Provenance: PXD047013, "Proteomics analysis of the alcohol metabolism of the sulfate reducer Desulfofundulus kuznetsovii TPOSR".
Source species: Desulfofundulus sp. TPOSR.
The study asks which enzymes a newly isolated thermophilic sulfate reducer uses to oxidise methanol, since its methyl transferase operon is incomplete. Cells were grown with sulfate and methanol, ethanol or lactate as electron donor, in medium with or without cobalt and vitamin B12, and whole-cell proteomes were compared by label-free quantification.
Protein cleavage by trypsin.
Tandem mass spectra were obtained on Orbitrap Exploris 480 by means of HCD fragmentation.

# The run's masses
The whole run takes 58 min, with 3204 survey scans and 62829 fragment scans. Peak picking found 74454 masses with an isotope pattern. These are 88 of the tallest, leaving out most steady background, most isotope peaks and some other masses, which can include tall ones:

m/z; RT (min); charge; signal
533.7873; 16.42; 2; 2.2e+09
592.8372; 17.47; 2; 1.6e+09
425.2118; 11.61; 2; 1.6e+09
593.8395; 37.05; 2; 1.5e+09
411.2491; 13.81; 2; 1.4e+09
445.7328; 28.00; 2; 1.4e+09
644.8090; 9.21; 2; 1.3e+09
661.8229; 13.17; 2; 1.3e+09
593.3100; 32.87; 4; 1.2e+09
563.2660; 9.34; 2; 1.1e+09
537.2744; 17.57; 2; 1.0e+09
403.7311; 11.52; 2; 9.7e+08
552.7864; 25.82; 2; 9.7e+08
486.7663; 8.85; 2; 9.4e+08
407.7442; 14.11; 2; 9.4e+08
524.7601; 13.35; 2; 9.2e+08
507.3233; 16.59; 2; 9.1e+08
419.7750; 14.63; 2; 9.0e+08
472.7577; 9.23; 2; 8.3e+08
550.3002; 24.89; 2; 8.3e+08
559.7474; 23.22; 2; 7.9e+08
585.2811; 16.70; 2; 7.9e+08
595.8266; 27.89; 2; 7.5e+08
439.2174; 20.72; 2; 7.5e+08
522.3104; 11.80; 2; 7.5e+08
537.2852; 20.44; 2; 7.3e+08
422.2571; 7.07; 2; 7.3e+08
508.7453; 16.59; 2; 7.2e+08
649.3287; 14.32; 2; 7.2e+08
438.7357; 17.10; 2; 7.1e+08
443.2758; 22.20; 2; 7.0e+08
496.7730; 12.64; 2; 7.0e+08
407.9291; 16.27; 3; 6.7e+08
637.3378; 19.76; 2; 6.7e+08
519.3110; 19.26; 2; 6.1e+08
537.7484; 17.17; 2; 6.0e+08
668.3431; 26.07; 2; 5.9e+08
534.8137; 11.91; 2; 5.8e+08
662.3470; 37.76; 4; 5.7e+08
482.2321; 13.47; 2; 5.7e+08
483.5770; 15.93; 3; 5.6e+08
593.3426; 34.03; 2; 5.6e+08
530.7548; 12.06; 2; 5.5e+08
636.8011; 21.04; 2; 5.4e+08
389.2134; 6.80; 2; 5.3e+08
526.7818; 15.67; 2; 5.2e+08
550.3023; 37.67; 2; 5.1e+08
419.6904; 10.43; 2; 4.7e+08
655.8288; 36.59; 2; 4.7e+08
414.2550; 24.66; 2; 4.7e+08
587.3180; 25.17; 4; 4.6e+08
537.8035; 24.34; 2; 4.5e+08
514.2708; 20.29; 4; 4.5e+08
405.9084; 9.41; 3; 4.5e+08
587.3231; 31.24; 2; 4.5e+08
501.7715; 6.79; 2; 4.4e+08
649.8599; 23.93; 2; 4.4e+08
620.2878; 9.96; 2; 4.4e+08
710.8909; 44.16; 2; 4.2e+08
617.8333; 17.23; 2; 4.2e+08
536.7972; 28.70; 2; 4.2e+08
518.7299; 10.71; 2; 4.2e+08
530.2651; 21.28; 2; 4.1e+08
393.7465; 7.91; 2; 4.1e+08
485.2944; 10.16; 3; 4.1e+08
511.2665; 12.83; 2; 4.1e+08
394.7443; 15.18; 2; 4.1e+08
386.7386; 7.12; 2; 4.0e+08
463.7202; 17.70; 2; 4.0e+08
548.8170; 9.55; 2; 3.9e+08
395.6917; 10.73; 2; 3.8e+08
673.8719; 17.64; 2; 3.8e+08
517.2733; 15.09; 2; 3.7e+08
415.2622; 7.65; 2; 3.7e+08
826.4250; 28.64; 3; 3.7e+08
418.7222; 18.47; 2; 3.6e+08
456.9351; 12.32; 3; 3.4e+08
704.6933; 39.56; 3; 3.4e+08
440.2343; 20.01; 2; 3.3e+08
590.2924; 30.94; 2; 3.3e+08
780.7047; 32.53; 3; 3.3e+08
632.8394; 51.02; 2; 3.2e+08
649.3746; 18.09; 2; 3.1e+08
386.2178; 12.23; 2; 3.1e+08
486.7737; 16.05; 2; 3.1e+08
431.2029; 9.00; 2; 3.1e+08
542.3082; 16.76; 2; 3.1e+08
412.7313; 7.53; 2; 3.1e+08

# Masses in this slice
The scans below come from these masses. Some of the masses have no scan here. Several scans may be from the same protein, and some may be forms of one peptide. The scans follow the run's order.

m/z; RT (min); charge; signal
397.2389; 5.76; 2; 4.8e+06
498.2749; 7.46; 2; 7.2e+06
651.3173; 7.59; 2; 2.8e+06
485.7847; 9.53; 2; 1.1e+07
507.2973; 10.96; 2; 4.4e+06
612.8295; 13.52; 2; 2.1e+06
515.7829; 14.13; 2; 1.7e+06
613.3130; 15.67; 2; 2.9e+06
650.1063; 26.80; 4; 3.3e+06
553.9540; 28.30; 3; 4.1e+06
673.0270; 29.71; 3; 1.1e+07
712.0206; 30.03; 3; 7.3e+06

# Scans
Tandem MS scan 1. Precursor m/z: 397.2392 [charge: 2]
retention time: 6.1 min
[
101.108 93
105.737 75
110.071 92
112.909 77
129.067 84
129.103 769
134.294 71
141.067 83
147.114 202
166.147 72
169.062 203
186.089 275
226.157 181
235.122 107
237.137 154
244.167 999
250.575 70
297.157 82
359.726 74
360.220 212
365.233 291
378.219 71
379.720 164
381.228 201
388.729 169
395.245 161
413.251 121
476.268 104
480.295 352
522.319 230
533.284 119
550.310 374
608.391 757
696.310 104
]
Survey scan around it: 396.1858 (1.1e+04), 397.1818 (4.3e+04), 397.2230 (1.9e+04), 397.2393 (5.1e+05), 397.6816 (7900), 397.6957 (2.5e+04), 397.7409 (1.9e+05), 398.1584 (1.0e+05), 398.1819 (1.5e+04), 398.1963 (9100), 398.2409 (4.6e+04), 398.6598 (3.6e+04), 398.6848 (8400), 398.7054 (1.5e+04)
Best match: GQKVHPK - 99%
Peak identities: 147.114 (y1); 244.167 (y2); 381.228 (y3); 480.295 (y4); 608.391 (y5); 186.089 (b2); 413.251 (b4); 550.310 (b5); 129.103 (y1-H2O); 226.157 (y2-H2O); 360.220 (y6-NH3++); 169.062 (b2-NH3); 297.157 (b3-NH3); 395.245 (b4-H2O); 533.284 (b5-NH3); 522.319 (a5); 388.729 (parent-NH3++); 235.122 (internal-HP); 237.137 (internal-VH); 365.233 (internal-KVH); 101.108 (imm K); 110.071 (imm H)

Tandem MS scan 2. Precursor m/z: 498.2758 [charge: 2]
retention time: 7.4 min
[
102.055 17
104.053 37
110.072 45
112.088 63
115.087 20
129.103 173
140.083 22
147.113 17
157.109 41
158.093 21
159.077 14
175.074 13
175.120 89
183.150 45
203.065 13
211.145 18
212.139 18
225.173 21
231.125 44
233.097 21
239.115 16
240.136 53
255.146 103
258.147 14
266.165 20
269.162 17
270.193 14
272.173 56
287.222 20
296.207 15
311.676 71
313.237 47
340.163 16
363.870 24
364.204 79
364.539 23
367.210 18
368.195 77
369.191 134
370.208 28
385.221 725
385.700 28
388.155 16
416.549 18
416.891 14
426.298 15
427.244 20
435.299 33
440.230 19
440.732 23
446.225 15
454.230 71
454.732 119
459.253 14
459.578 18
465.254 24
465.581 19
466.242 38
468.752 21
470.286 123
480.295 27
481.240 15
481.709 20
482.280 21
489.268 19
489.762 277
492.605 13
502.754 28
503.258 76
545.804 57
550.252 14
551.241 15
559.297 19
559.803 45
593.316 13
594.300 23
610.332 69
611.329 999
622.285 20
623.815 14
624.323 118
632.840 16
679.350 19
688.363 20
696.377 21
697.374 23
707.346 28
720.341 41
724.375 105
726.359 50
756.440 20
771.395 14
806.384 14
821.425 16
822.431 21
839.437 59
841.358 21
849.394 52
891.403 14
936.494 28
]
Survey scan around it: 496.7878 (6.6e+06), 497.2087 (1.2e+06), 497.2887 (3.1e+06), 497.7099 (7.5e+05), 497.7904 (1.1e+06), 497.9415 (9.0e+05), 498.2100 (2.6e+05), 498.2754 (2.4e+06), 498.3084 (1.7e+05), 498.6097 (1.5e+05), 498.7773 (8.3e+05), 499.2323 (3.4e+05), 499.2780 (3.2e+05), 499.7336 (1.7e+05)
Best match: RIDPQNPR - 99%
Peak identities: 175.120 (y1); 272.173 (y2); 611.329 (y5); 726.359 (y6); 839.437 (y7); 270.193 (b2); 385.221 (b3); 482.280 (b4); 610.332 (b5); 724.375 (b6); 821.425 (b7); 157.109 (y1-H2O); 158.093 (y1-NH3); 255.146 (y2-NH3); 369.191 (y3-NH3); 594.300 (y5-NH3); 367.210 (b3-H2O); 368.195 (b3-NH3); 465.254 (b4-NH3); 707.346 (b6-NH3); 696.377 (a6); 489.268 (parent-H2O++); 489.762 (parent-NH3++); 340.163 (internal-PQN); 454.230 (internal-IDPQ); 112.088 (imm R-NH3)

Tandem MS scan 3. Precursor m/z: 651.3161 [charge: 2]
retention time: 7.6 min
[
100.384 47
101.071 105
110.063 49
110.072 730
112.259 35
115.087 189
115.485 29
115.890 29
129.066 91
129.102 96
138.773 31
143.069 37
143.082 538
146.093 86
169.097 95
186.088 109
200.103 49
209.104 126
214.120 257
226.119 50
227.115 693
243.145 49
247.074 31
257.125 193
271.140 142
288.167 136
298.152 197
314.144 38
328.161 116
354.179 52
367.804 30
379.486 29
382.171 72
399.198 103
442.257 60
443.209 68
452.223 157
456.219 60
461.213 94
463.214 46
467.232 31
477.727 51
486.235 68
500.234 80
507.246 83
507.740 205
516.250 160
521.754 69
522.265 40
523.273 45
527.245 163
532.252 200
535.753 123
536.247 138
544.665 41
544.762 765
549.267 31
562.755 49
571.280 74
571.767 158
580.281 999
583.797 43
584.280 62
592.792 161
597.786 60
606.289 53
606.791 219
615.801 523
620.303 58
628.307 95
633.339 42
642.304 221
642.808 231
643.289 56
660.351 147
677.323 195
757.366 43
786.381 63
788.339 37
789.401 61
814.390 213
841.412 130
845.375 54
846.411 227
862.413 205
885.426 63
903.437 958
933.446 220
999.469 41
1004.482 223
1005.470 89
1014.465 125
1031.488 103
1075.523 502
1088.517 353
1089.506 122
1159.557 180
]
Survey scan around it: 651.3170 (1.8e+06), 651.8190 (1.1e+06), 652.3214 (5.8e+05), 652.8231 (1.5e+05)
Best match: AAAGQGGEKAYAHA - 99%
Peak identities: 227.115 (y2); 298.152 (y3); 461.213 (y4); 532.252 (y5); 660.351 (y6); 789.401 (y7); 846.411 (y8); 903.437 (y9); 452.223 (y9++); 1031.488 (y10); 516.250 (y10++); 1088.517 (y11); 544.762 (y11++); 1159.557 (y12); 580.281 (y12++); 615.801 (y13++); 143.082 (b2); 214.120 (b3); 271.140 (b4); 399.198 (b5); 456.219 (b6); 841.412 (b10); 1004.482 (b11); 1075.523 (b12); 606.791 (b13++); 209.104 (y2-H2O); 885.426 (y9-H2O); 443.209 (y9-H2O++); 1014.465 (y10-NH3); 507.246 (y10-H2O++); 507.740 (y10-NH3++); 535.753 (y11-H2O++); 536.247 (y11-NH3++); 571.280 (y12-H2O++); 571.767 (y12-NH3++); 382.171 (b5-NH3); 597.786 (b13-H2O++); 115.087 (a2); 243.145 (a4); 642.304 (parent-H2O++); 642.808 (parent-NH3++); 129.066 (internal-AG); 186.088 (internal-GQ); 200.103 (internal-AAG); 257.125 (internal-AGQ); 328.161 (internal-AAGQ); 101.071 (imm Q); 110.072 (imm H)

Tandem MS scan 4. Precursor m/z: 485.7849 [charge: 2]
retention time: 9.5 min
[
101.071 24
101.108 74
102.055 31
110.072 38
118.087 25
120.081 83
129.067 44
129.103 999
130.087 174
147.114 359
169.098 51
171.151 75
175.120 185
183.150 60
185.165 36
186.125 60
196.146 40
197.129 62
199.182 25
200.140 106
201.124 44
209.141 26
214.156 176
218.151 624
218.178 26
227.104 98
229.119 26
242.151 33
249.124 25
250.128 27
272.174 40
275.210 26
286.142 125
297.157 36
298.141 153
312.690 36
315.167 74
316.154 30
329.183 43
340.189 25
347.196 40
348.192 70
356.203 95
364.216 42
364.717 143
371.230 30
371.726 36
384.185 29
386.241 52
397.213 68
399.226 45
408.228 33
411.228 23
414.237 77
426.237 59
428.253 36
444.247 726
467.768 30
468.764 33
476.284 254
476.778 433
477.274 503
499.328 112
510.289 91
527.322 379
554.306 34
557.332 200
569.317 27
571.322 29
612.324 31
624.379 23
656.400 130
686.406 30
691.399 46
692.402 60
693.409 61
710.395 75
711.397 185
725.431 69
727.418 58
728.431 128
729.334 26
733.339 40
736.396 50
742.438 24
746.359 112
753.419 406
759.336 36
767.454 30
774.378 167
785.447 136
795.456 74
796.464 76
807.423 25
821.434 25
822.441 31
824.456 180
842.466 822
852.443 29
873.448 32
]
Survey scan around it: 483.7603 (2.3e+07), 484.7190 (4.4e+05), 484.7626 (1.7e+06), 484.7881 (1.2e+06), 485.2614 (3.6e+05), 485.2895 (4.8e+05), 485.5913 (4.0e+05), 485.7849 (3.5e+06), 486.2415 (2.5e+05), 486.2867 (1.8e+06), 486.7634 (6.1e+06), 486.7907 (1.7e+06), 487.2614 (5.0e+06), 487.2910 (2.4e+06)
Best match: KGEVLPEAK - 99%
Peak identities: 147.114 (y1); 218.151 (y2); 347.196 (y3); 444.247 (y4); 557.332 (y5); 656.400 (y6); 785.447 (y7); 842.466 (y8); 186.125 (b2); 315.167 (b3); 414.237 (b4); 527.322 (b5); 624.379 (b6); 312.690 (b6++); 753.419 (b7); 824.456 (b8); 129.103 (y1-H2O); 130.087 (y1-NH3); 200.140 (y2-H2O); 201.124 (y2-NH3); 329.183 (y3-H2O); 426.237 (y4-H2O); 169.098 (b2-NH3); 297.157 (b3-H2O); 298.141 (b3-NH3); 397.213 (b4-NH3); 510.289 (b5-NH3); 736.396 (b7-NH3); 807.423 (b8-NH3); 101.108 (a1); 386.241 (a4); 499.328 (a5); 796.464 (a8); 476.778 (parent-H2O++); 477.274 (parent-NH3++); 227.104 (internal-PE); 229.119 (internal-EV); 286.142 (internal-GEV); 340.189 (internal-LPE); 399.226 (internal-GEVL); 411.228 (internal-LPEA); 102.055 (imm E)

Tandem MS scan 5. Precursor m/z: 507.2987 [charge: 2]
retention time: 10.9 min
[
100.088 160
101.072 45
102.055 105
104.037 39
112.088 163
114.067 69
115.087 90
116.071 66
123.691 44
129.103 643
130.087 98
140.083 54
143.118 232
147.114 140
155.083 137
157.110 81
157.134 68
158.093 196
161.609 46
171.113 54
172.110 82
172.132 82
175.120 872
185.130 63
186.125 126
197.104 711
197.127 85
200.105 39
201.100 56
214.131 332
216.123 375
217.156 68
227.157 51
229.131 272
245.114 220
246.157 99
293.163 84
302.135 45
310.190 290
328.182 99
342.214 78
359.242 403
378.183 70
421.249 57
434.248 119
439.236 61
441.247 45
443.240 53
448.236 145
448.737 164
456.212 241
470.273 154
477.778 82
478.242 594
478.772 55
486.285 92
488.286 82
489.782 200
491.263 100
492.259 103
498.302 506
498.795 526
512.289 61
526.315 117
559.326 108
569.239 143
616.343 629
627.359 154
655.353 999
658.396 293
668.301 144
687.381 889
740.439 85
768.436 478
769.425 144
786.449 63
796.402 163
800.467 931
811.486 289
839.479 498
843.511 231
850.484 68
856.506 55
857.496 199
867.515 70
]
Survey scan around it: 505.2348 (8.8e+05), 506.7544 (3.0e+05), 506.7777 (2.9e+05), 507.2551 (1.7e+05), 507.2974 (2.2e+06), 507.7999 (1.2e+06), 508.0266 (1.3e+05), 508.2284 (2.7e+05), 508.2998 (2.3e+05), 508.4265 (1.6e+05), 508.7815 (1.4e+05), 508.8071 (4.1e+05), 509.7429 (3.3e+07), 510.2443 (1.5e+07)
Best match: GRLAGAEIAR - 99%
Peak identities: 175.120 (y1); 246.157 (y2); 359.242 (y3); 488.286 (y4); 559.326 (y5); 616.343 (y6); 687.381 (y7); 800.467 (y8); 214.131 (b2); 526.315 (b6); 655.353 (b7); 328.182 (b7++); 768.436 (b8); 839.479 (b9); 157.110 (y1-H2O); 158.093 (y1-NH3); 229.131 (y2-NH3); 342.214 (y3-NH3); 470.273 (y4-H2O); 197.104 (b2-NH3); 310.190 (b3-NH3); 627.359 (a7); 811.486 (a9); 157.134 (internal-LA-CO); 185.130 (internal-LA); 200.105 (internal-AGA); 102.055 (imm E); 112.088 (imm R-NH3)

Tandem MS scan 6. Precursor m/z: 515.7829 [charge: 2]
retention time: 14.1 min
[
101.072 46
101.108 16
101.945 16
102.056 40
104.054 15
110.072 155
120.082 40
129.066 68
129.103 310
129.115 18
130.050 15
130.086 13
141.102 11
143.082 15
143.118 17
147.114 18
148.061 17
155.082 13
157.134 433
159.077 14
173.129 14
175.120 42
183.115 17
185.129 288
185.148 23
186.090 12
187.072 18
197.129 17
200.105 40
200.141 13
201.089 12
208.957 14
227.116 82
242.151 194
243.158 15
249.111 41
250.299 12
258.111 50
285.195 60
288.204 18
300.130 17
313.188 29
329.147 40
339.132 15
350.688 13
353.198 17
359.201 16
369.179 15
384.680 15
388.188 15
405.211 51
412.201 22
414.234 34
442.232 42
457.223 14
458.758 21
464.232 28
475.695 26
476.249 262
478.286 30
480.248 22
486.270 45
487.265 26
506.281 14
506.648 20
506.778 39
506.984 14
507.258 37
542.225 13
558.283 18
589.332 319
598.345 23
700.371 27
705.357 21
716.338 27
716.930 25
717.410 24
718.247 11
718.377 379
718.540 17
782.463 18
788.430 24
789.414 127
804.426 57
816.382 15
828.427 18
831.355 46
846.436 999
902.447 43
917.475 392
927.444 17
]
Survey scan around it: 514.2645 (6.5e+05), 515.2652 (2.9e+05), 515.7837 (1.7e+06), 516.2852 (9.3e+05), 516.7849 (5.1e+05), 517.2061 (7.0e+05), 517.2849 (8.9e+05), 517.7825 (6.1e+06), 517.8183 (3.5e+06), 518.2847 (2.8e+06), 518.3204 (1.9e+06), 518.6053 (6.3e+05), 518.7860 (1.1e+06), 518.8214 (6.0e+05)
Best match: LAGAEIARTE - 99%
Peak identities: 148.061 (y1); 249.111 (y2); 405.211 (y3); 476.249 (y4); 589.332 (y5); 718.377 (y6); 789.414 (y7); 846.436 (y8); 917.475 (y9); 185.129 (b2); 242.151 (b3); 313.188 (b4); 442.232 (b5); 782.463 (b8); 130.050 (y1-H2O); 388.188 (y3-NH3); 700.371 (y6-H2O); 350.688 (y6-H2O++); 828.427 (y8-H2O); 157.134 (a2); 285.195 (a4); 414.234 (a5); 506.778 (parent-H2O++); 101.072 (internal-AG-CO); 129.066 (internal-AG); 200.105 (internal-AGA); 201.089 (internal-AE); 258.111 (internal-GAE); 329.147 (internal-AGAE); 102.056 (imm E); 129.115 (imm R)

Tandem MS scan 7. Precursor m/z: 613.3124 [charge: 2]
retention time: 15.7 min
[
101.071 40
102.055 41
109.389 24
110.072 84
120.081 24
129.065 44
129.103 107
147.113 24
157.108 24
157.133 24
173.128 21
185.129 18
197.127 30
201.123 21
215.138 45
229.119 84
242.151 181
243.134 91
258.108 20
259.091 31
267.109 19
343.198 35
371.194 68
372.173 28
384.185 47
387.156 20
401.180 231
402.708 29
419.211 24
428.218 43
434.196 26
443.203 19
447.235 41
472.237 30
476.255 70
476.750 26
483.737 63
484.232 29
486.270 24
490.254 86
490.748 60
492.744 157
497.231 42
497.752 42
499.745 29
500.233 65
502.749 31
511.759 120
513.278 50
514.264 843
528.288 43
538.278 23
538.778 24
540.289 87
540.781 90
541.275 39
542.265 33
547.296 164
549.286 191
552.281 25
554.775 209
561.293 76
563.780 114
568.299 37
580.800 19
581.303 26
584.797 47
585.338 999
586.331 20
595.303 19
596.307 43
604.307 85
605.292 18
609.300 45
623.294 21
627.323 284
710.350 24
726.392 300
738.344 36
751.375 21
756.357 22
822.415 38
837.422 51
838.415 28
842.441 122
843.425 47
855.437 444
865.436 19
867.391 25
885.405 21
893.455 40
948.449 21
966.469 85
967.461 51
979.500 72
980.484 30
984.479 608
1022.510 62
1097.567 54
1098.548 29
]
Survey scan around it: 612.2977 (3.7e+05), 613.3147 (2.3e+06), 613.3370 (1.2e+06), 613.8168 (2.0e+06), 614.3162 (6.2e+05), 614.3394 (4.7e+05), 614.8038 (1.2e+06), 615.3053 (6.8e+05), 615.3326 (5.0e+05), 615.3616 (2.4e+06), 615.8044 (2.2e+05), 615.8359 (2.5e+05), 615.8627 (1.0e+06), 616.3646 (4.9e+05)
Best match: GAIEEVSRHEV - 90%
Peak identities: 384.185 (y3); 540.289 (y4); 627.323 (y5); 726.392 (y6); 855.437 (y7); 428.218 (y7++); 984.479 (y8); 492.744 (y8++); 1097.567 (y9); 549.286 (y9++); 129.065 (b2); 242.151 (b3); 371.194 (b4); 500.233 (b5); 842.441 (b8); 979.500 (b9); 490.254 (b9++); 554.775 (b10++); 229.119 (y2-H2O); 837.422 (y7-H2O); 838.415 (y7-NH3); 419.211 (y7-H2O++); 966.469 (y8-H2O); 967.461 (y8-NH3); 483.737 (y8-H2O++); 484.232 (y8-NH3++); 101.071 (a2); 343.198 (a4); 604.307 (parent-H2O++); 157.133 (internal-AI-CO); 185.129 (internal-AI); 215.138 (internal-IE-CO); 243.134 (internal-IE); 259.091 (internal-EE); 267.109 (internal-HE); 102.055 (imm E); 110.072 (imm H)

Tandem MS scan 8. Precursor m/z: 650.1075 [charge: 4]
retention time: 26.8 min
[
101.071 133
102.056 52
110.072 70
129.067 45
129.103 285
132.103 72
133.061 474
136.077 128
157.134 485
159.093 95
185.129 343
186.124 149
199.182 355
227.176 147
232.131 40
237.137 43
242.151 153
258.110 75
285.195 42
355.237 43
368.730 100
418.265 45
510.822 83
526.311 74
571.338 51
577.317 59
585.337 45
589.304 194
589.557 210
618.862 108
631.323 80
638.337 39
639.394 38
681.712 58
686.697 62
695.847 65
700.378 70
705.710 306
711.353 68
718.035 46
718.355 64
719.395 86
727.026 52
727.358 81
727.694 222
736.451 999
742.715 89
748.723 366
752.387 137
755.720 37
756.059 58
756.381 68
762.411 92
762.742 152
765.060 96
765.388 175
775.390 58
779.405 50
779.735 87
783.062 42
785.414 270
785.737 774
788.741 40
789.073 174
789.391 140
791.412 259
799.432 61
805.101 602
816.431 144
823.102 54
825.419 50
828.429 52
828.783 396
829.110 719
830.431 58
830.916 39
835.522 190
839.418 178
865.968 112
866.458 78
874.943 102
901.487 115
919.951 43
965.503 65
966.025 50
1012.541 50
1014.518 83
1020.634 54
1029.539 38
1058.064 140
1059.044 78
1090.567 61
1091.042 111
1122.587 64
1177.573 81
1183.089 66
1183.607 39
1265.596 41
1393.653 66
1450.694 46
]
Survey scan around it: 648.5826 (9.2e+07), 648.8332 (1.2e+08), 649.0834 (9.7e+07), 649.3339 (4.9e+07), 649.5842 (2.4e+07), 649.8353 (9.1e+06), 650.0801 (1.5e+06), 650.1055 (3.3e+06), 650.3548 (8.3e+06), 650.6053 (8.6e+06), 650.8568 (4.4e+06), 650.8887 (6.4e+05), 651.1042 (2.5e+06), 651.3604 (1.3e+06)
Best match: LAGAEIARTEWYSEGKVPLHTLR - 99%
Peak identities: 526.311 (y4); 639.394 (y5); 736.451 (y6); 368.730 (y6++); 835.522 (y7); 418.265 (y7++); 1020.634 (y9); 510.822 (y9++); 618.862 (y11++); 700.378 (y12++); 681.712 (y17+++); 719.395 (y18+++); 762.411 (y19+++); 805.101 (y21+++); 828.783 (y22+++); 185.129 (b2); 242.151 (b3); 1012.541 (b10); 789.391 (b14++); 186.124 (y3-H2O++); 157.134 (a2); 258.110 (internal-GAE); 285.195 (internal-GKV); 102.056 (imm E); 110.072 (imm H); 136.077 (imm Y); 159.093 (imm W); 762.742 (y19+++ 13C)

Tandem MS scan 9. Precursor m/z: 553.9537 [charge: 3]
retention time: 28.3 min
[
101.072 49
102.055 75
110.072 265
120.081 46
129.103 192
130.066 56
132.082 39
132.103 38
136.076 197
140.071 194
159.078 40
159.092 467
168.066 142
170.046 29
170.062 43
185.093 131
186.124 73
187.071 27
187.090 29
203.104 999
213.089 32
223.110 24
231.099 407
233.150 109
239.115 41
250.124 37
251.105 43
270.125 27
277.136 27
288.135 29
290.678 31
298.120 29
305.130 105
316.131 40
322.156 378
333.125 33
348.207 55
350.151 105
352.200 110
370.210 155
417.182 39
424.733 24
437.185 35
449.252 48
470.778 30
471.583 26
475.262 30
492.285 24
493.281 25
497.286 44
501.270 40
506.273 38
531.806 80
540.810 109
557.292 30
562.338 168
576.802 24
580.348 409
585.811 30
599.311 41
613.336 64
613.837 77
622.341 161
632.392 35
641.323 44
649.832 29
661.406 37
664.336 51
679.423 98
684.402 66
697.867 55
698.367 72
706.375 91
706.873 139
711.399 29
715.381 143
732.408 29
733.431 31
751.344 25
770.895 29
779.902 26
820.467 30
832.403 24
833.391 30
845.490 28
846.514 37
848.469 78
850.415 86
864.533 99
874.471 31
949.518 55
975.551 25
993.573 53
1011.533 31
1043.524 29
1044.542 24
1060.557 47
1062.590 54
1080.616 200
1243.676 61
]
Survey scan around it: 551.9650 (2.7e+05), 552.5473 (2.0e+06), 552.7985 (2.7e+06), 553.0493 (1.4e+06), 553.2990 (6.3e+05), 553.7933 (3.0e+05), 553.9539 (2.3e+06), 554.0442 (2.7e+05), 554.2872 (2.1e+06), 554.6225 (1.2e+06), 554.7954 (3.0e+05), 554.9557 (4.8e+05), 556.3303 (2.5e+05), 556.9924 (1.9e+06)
Best match: TEWYSEGKVPLHTL - 99%
Peak identities: 132.103 (y1); 233.150 (y2); 370.210 (y3); 580.348 (y5); 290.678 (y5++); 679.423 (y6); 864.533 (y8); 993.573 (y9); 497.286 (y9++); 1080.616 (y10); 540.810 (y10++); 1243.676 (y11); 622.341 (y11++); 715.381 (y12++); 779.902 (y13++); 231.099 (b2); 417.182 (b3); 352.200 (y3-H2O); 562.338 (y5-H2O); 661.406 (y6-H2O); 846.514 (y8-H2O); 1062.590 (y10-H2O); 531.806 (y10-H2O++); 613.336 (y11-H2O++); 706.375 (y12-H2O++); 706.873 (y12-NH3++); 770.895 (y13-H2O++); 213.089 (b2-H2O); 203.104 (a2); 159.078 (internal-EG-CO); 186.124 (internal-GK); 187.071 (internal-EG); 223.110 (internal-YS-CO); 239.115 (internal-HT); 251.105 (internal-YS); 288.135 (internal-EW-CO); 298.120 (internal-EW-H2O); 316.131 (internal-EW); 322.156 (internal-WY-CO); 348.207 (internal-PLH); 350.151 (internal-WY); 437.185 (internal-WYS); 449.252 (internal-PLHT); 102.055 (imm E); 110.072 (imm H); 136.076 (imm Y); 159.092 (imm W); 613.837 (y11-H2O++ 13C)

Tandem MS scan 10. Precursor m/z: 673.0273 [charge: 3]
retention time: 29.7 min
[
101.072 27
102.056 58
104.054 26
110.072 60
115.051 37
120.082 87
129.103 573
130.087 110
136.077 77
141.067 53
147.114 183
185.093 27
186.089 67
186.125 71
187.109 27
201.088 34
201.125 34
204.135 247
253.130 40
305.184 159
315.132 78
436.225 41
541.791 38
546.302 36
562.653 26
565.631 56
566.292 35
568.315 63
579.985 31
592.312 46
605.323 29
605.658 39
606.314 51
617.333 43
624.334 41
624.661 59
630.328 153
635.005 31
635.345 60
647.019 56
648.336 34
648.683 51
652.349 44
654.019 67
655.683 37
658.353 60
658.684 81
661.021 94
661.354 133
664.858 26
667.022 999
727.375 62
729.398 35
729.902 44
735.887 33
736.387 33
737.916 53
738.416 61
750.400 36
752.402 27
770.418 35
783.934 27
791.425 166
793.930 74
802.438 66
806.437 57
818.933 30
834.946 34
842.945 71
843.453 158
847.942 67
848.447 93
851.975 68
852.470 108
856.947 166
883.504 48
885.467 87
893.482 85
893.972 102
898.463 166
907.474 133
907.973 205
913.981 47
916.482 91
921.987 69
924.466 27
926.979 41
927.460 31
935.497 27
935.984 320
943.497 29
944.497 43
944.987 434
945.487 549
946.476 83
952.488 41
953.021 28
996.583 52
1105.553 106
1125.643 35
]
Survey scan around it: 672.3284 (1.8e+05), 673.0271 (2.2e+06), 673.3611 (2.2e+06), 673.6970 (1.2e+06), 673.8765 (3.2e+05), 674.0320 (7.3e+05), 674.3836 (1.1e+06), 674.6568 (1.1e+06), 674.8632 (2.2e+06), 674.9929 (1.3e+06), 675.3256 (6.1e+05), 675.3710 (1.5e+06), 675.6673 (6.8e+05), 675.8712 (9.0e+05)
Best match: GGAEVENLRRELEKMTGK - 99%
Peak identities: 147.114 (y1); 204.135 (y2); 305.184 (y3); 436.225 (y4); 935.497 (y8); 546.302 (y9++); 737.916 (y12++); 802.438 (y13++); 851.975 (y14++); 654.019 (y17+++); 115.051 (b2); 186.089 (b3); 315.132 (b4); 541.791 (b10++); 606.314 (b11++); 727.375 (b13++); 791.425 (b14++); 856.947 (b15++); 907.474 (b16++); 935.984 (b17++); 129.103 (y1-H2O); 130.087 (y1-NH3); 186.125 (y2-H2O); 187.109 (y2-NH3); 729.398 (y12-NH3++); 793.930 (y13-NH3++); 843.453 (y14-NH3++); 907.973 (y15-NH3++); 943.497 (y16-NH3++); 847.942 (b15-H2O++); 898.463 (b16-H2O++); 926.979 (b17-H2O++); 927.460 (b17-NH3++); 667.022 (parent-H2O+++); 201.088 (internal-AE); 102.056 (imm E); 104.054 (imm M); 729.902 (y12-NH3++ 13C); 738.416 (y12++ 13C); 848.447 (b15-H2O++ 13C); 852.470 (y14++ 13C)

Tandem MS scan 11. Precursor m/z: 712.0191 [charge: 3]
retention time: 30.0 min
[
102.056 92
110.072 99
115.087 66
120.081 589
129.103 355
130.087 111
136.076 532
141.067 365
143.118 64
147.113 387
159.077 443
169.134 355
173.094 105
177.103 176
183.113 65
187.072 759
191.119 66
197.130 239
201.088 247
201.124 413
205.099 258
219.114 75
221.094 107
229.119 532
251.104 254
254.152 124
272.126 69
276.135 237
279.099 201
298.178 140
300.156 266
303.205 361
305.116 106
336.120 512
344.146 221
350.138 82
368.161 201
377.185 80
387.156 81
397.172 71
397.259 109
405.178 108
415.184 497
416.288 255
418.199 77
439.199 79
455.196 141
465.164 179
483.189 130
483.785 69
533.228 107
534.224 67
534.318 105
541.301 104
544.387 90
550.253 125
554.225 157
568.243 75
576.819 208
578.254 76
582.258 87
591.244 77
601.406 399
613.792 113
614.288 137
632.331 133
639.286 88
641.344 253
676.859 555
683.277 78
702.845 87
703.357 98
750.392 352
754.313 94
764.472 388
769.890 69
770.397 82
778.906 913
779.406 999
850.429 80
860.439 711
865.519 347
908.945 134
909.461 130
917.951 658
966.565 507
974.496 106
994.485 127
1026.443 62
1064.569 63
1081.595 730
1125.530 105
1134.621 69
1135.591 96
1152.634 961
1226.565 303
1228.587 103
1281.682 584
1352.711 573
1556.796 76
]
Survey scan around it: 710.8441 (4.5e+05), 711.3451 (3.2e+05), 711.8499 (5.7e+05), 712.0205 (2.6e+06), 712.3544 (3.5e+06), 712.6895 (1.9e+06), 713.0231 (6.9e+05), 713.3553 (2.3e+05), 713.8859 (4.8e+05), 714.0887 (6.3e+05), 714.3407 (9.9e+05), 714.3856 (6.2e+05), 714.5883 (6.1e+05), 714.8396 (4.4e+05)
Best match: ADIDYGFAEADTTYGKIGVK - 99%
Peak identities: 147.113 (y1); 303.205 (y3); 416.288 (y4); 544.387 (y5); 601.406 (y6); 764.472 (y7); 865.519 (y8); 966.565 (y9); 483.785 (y9++); 1081.595 (y10); 541.301 (y10++); 1152.634 (y11); 576.819 (y11++); 1281.682 (y12); 641.344 (y12++); 1352.711 (y13); 676.859 (y13++); 750.392 (y14++); 1556.796 (y15); 778.906 (y15++); 860.439 (y16++); 917.951 (y17++); 974.496 (y18++); 187.072 (b2); 300.156 (b3); 415.184 (b4); 578.254 (b5); 129.103 (y1-H2O); 130.087 (y1-NH3); 1064.569 (y10-NH3); 1134.621 (y11-H2O); 632.331 (y12-H2O++); 770.397 (y15-NH3++); 908.945 (y17-H2O++); 397.172 (b4-H2O); 159.077 (a2); 550.253 (a5); 173.094 (internal-AE-CO); 177.103 (internal-GF-CO); 191.119 (internal-FA-CO); 201.088 (internal-AE); 201.124 (internal-DI-CO); 205.099 (internal-GF); 219.114 (internal-FA); 221.094 (internal-YG); 229.119 (internal-DI); 251.104 (internal-DY-CO); 272.126 (internal-AEA); 276.135 (internal-GFA); 279.099 (internal-DY); 336.120 (internal-DYG); 344.146 (internal-DID); 368.161 (internal-YGF); 387.156 (internal-AEAD); 405.178 (internal-GFAE); 439.199 (internal-YGFA); 483.189 (internal-DYGF); 102.056 (imm E); 120.081 (imm F); 136.076 (imm Y); 779.406 (y15++ 13C)

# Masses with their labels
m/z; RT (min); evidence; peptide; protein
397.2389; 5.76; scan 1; GQKVHPK; rpsC
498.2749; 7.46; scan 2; RIDPQNPR; Transketolase (A0A1M6C1U9)
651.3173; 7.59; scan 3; AAAGQGGEKAYAHA; rpsC
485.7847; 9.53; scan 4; KGEVLPEAK; rpsC
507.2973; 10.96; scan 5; GRLAGAEIAR; rpsC
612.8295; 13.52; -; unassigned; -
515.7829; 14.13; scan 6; LAGAEIARTE; rpsC
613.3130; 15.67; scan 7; GAIEEVSRHEV; Indolepyruvate oxidoreductase subunit IorA (A0A1M6APK7)
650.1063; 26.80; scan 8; LAGAEIARTEWYSEGKVPLHTLR; rpsC
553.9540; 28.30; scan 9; TEWYSEGKVPLHTL; rpsC
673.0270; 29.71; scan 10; GGAEVENLRRELEKMTGK; rpsC
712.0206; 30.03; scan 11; ADIDYGFAEADTTYGKIGVK; rpsC

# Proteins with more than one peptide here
- Scans 1, 3, 4, 5, 6, 8, 9, 10 and 11: 9 peptides of Small ribosomal subunit protein uS3 (rpsC, A0A1M6G884, Desulfofundulus thermosubterraneus). These scans cover residues 2-8, 80-97, 155-199 and 204-226 of its 229 residues.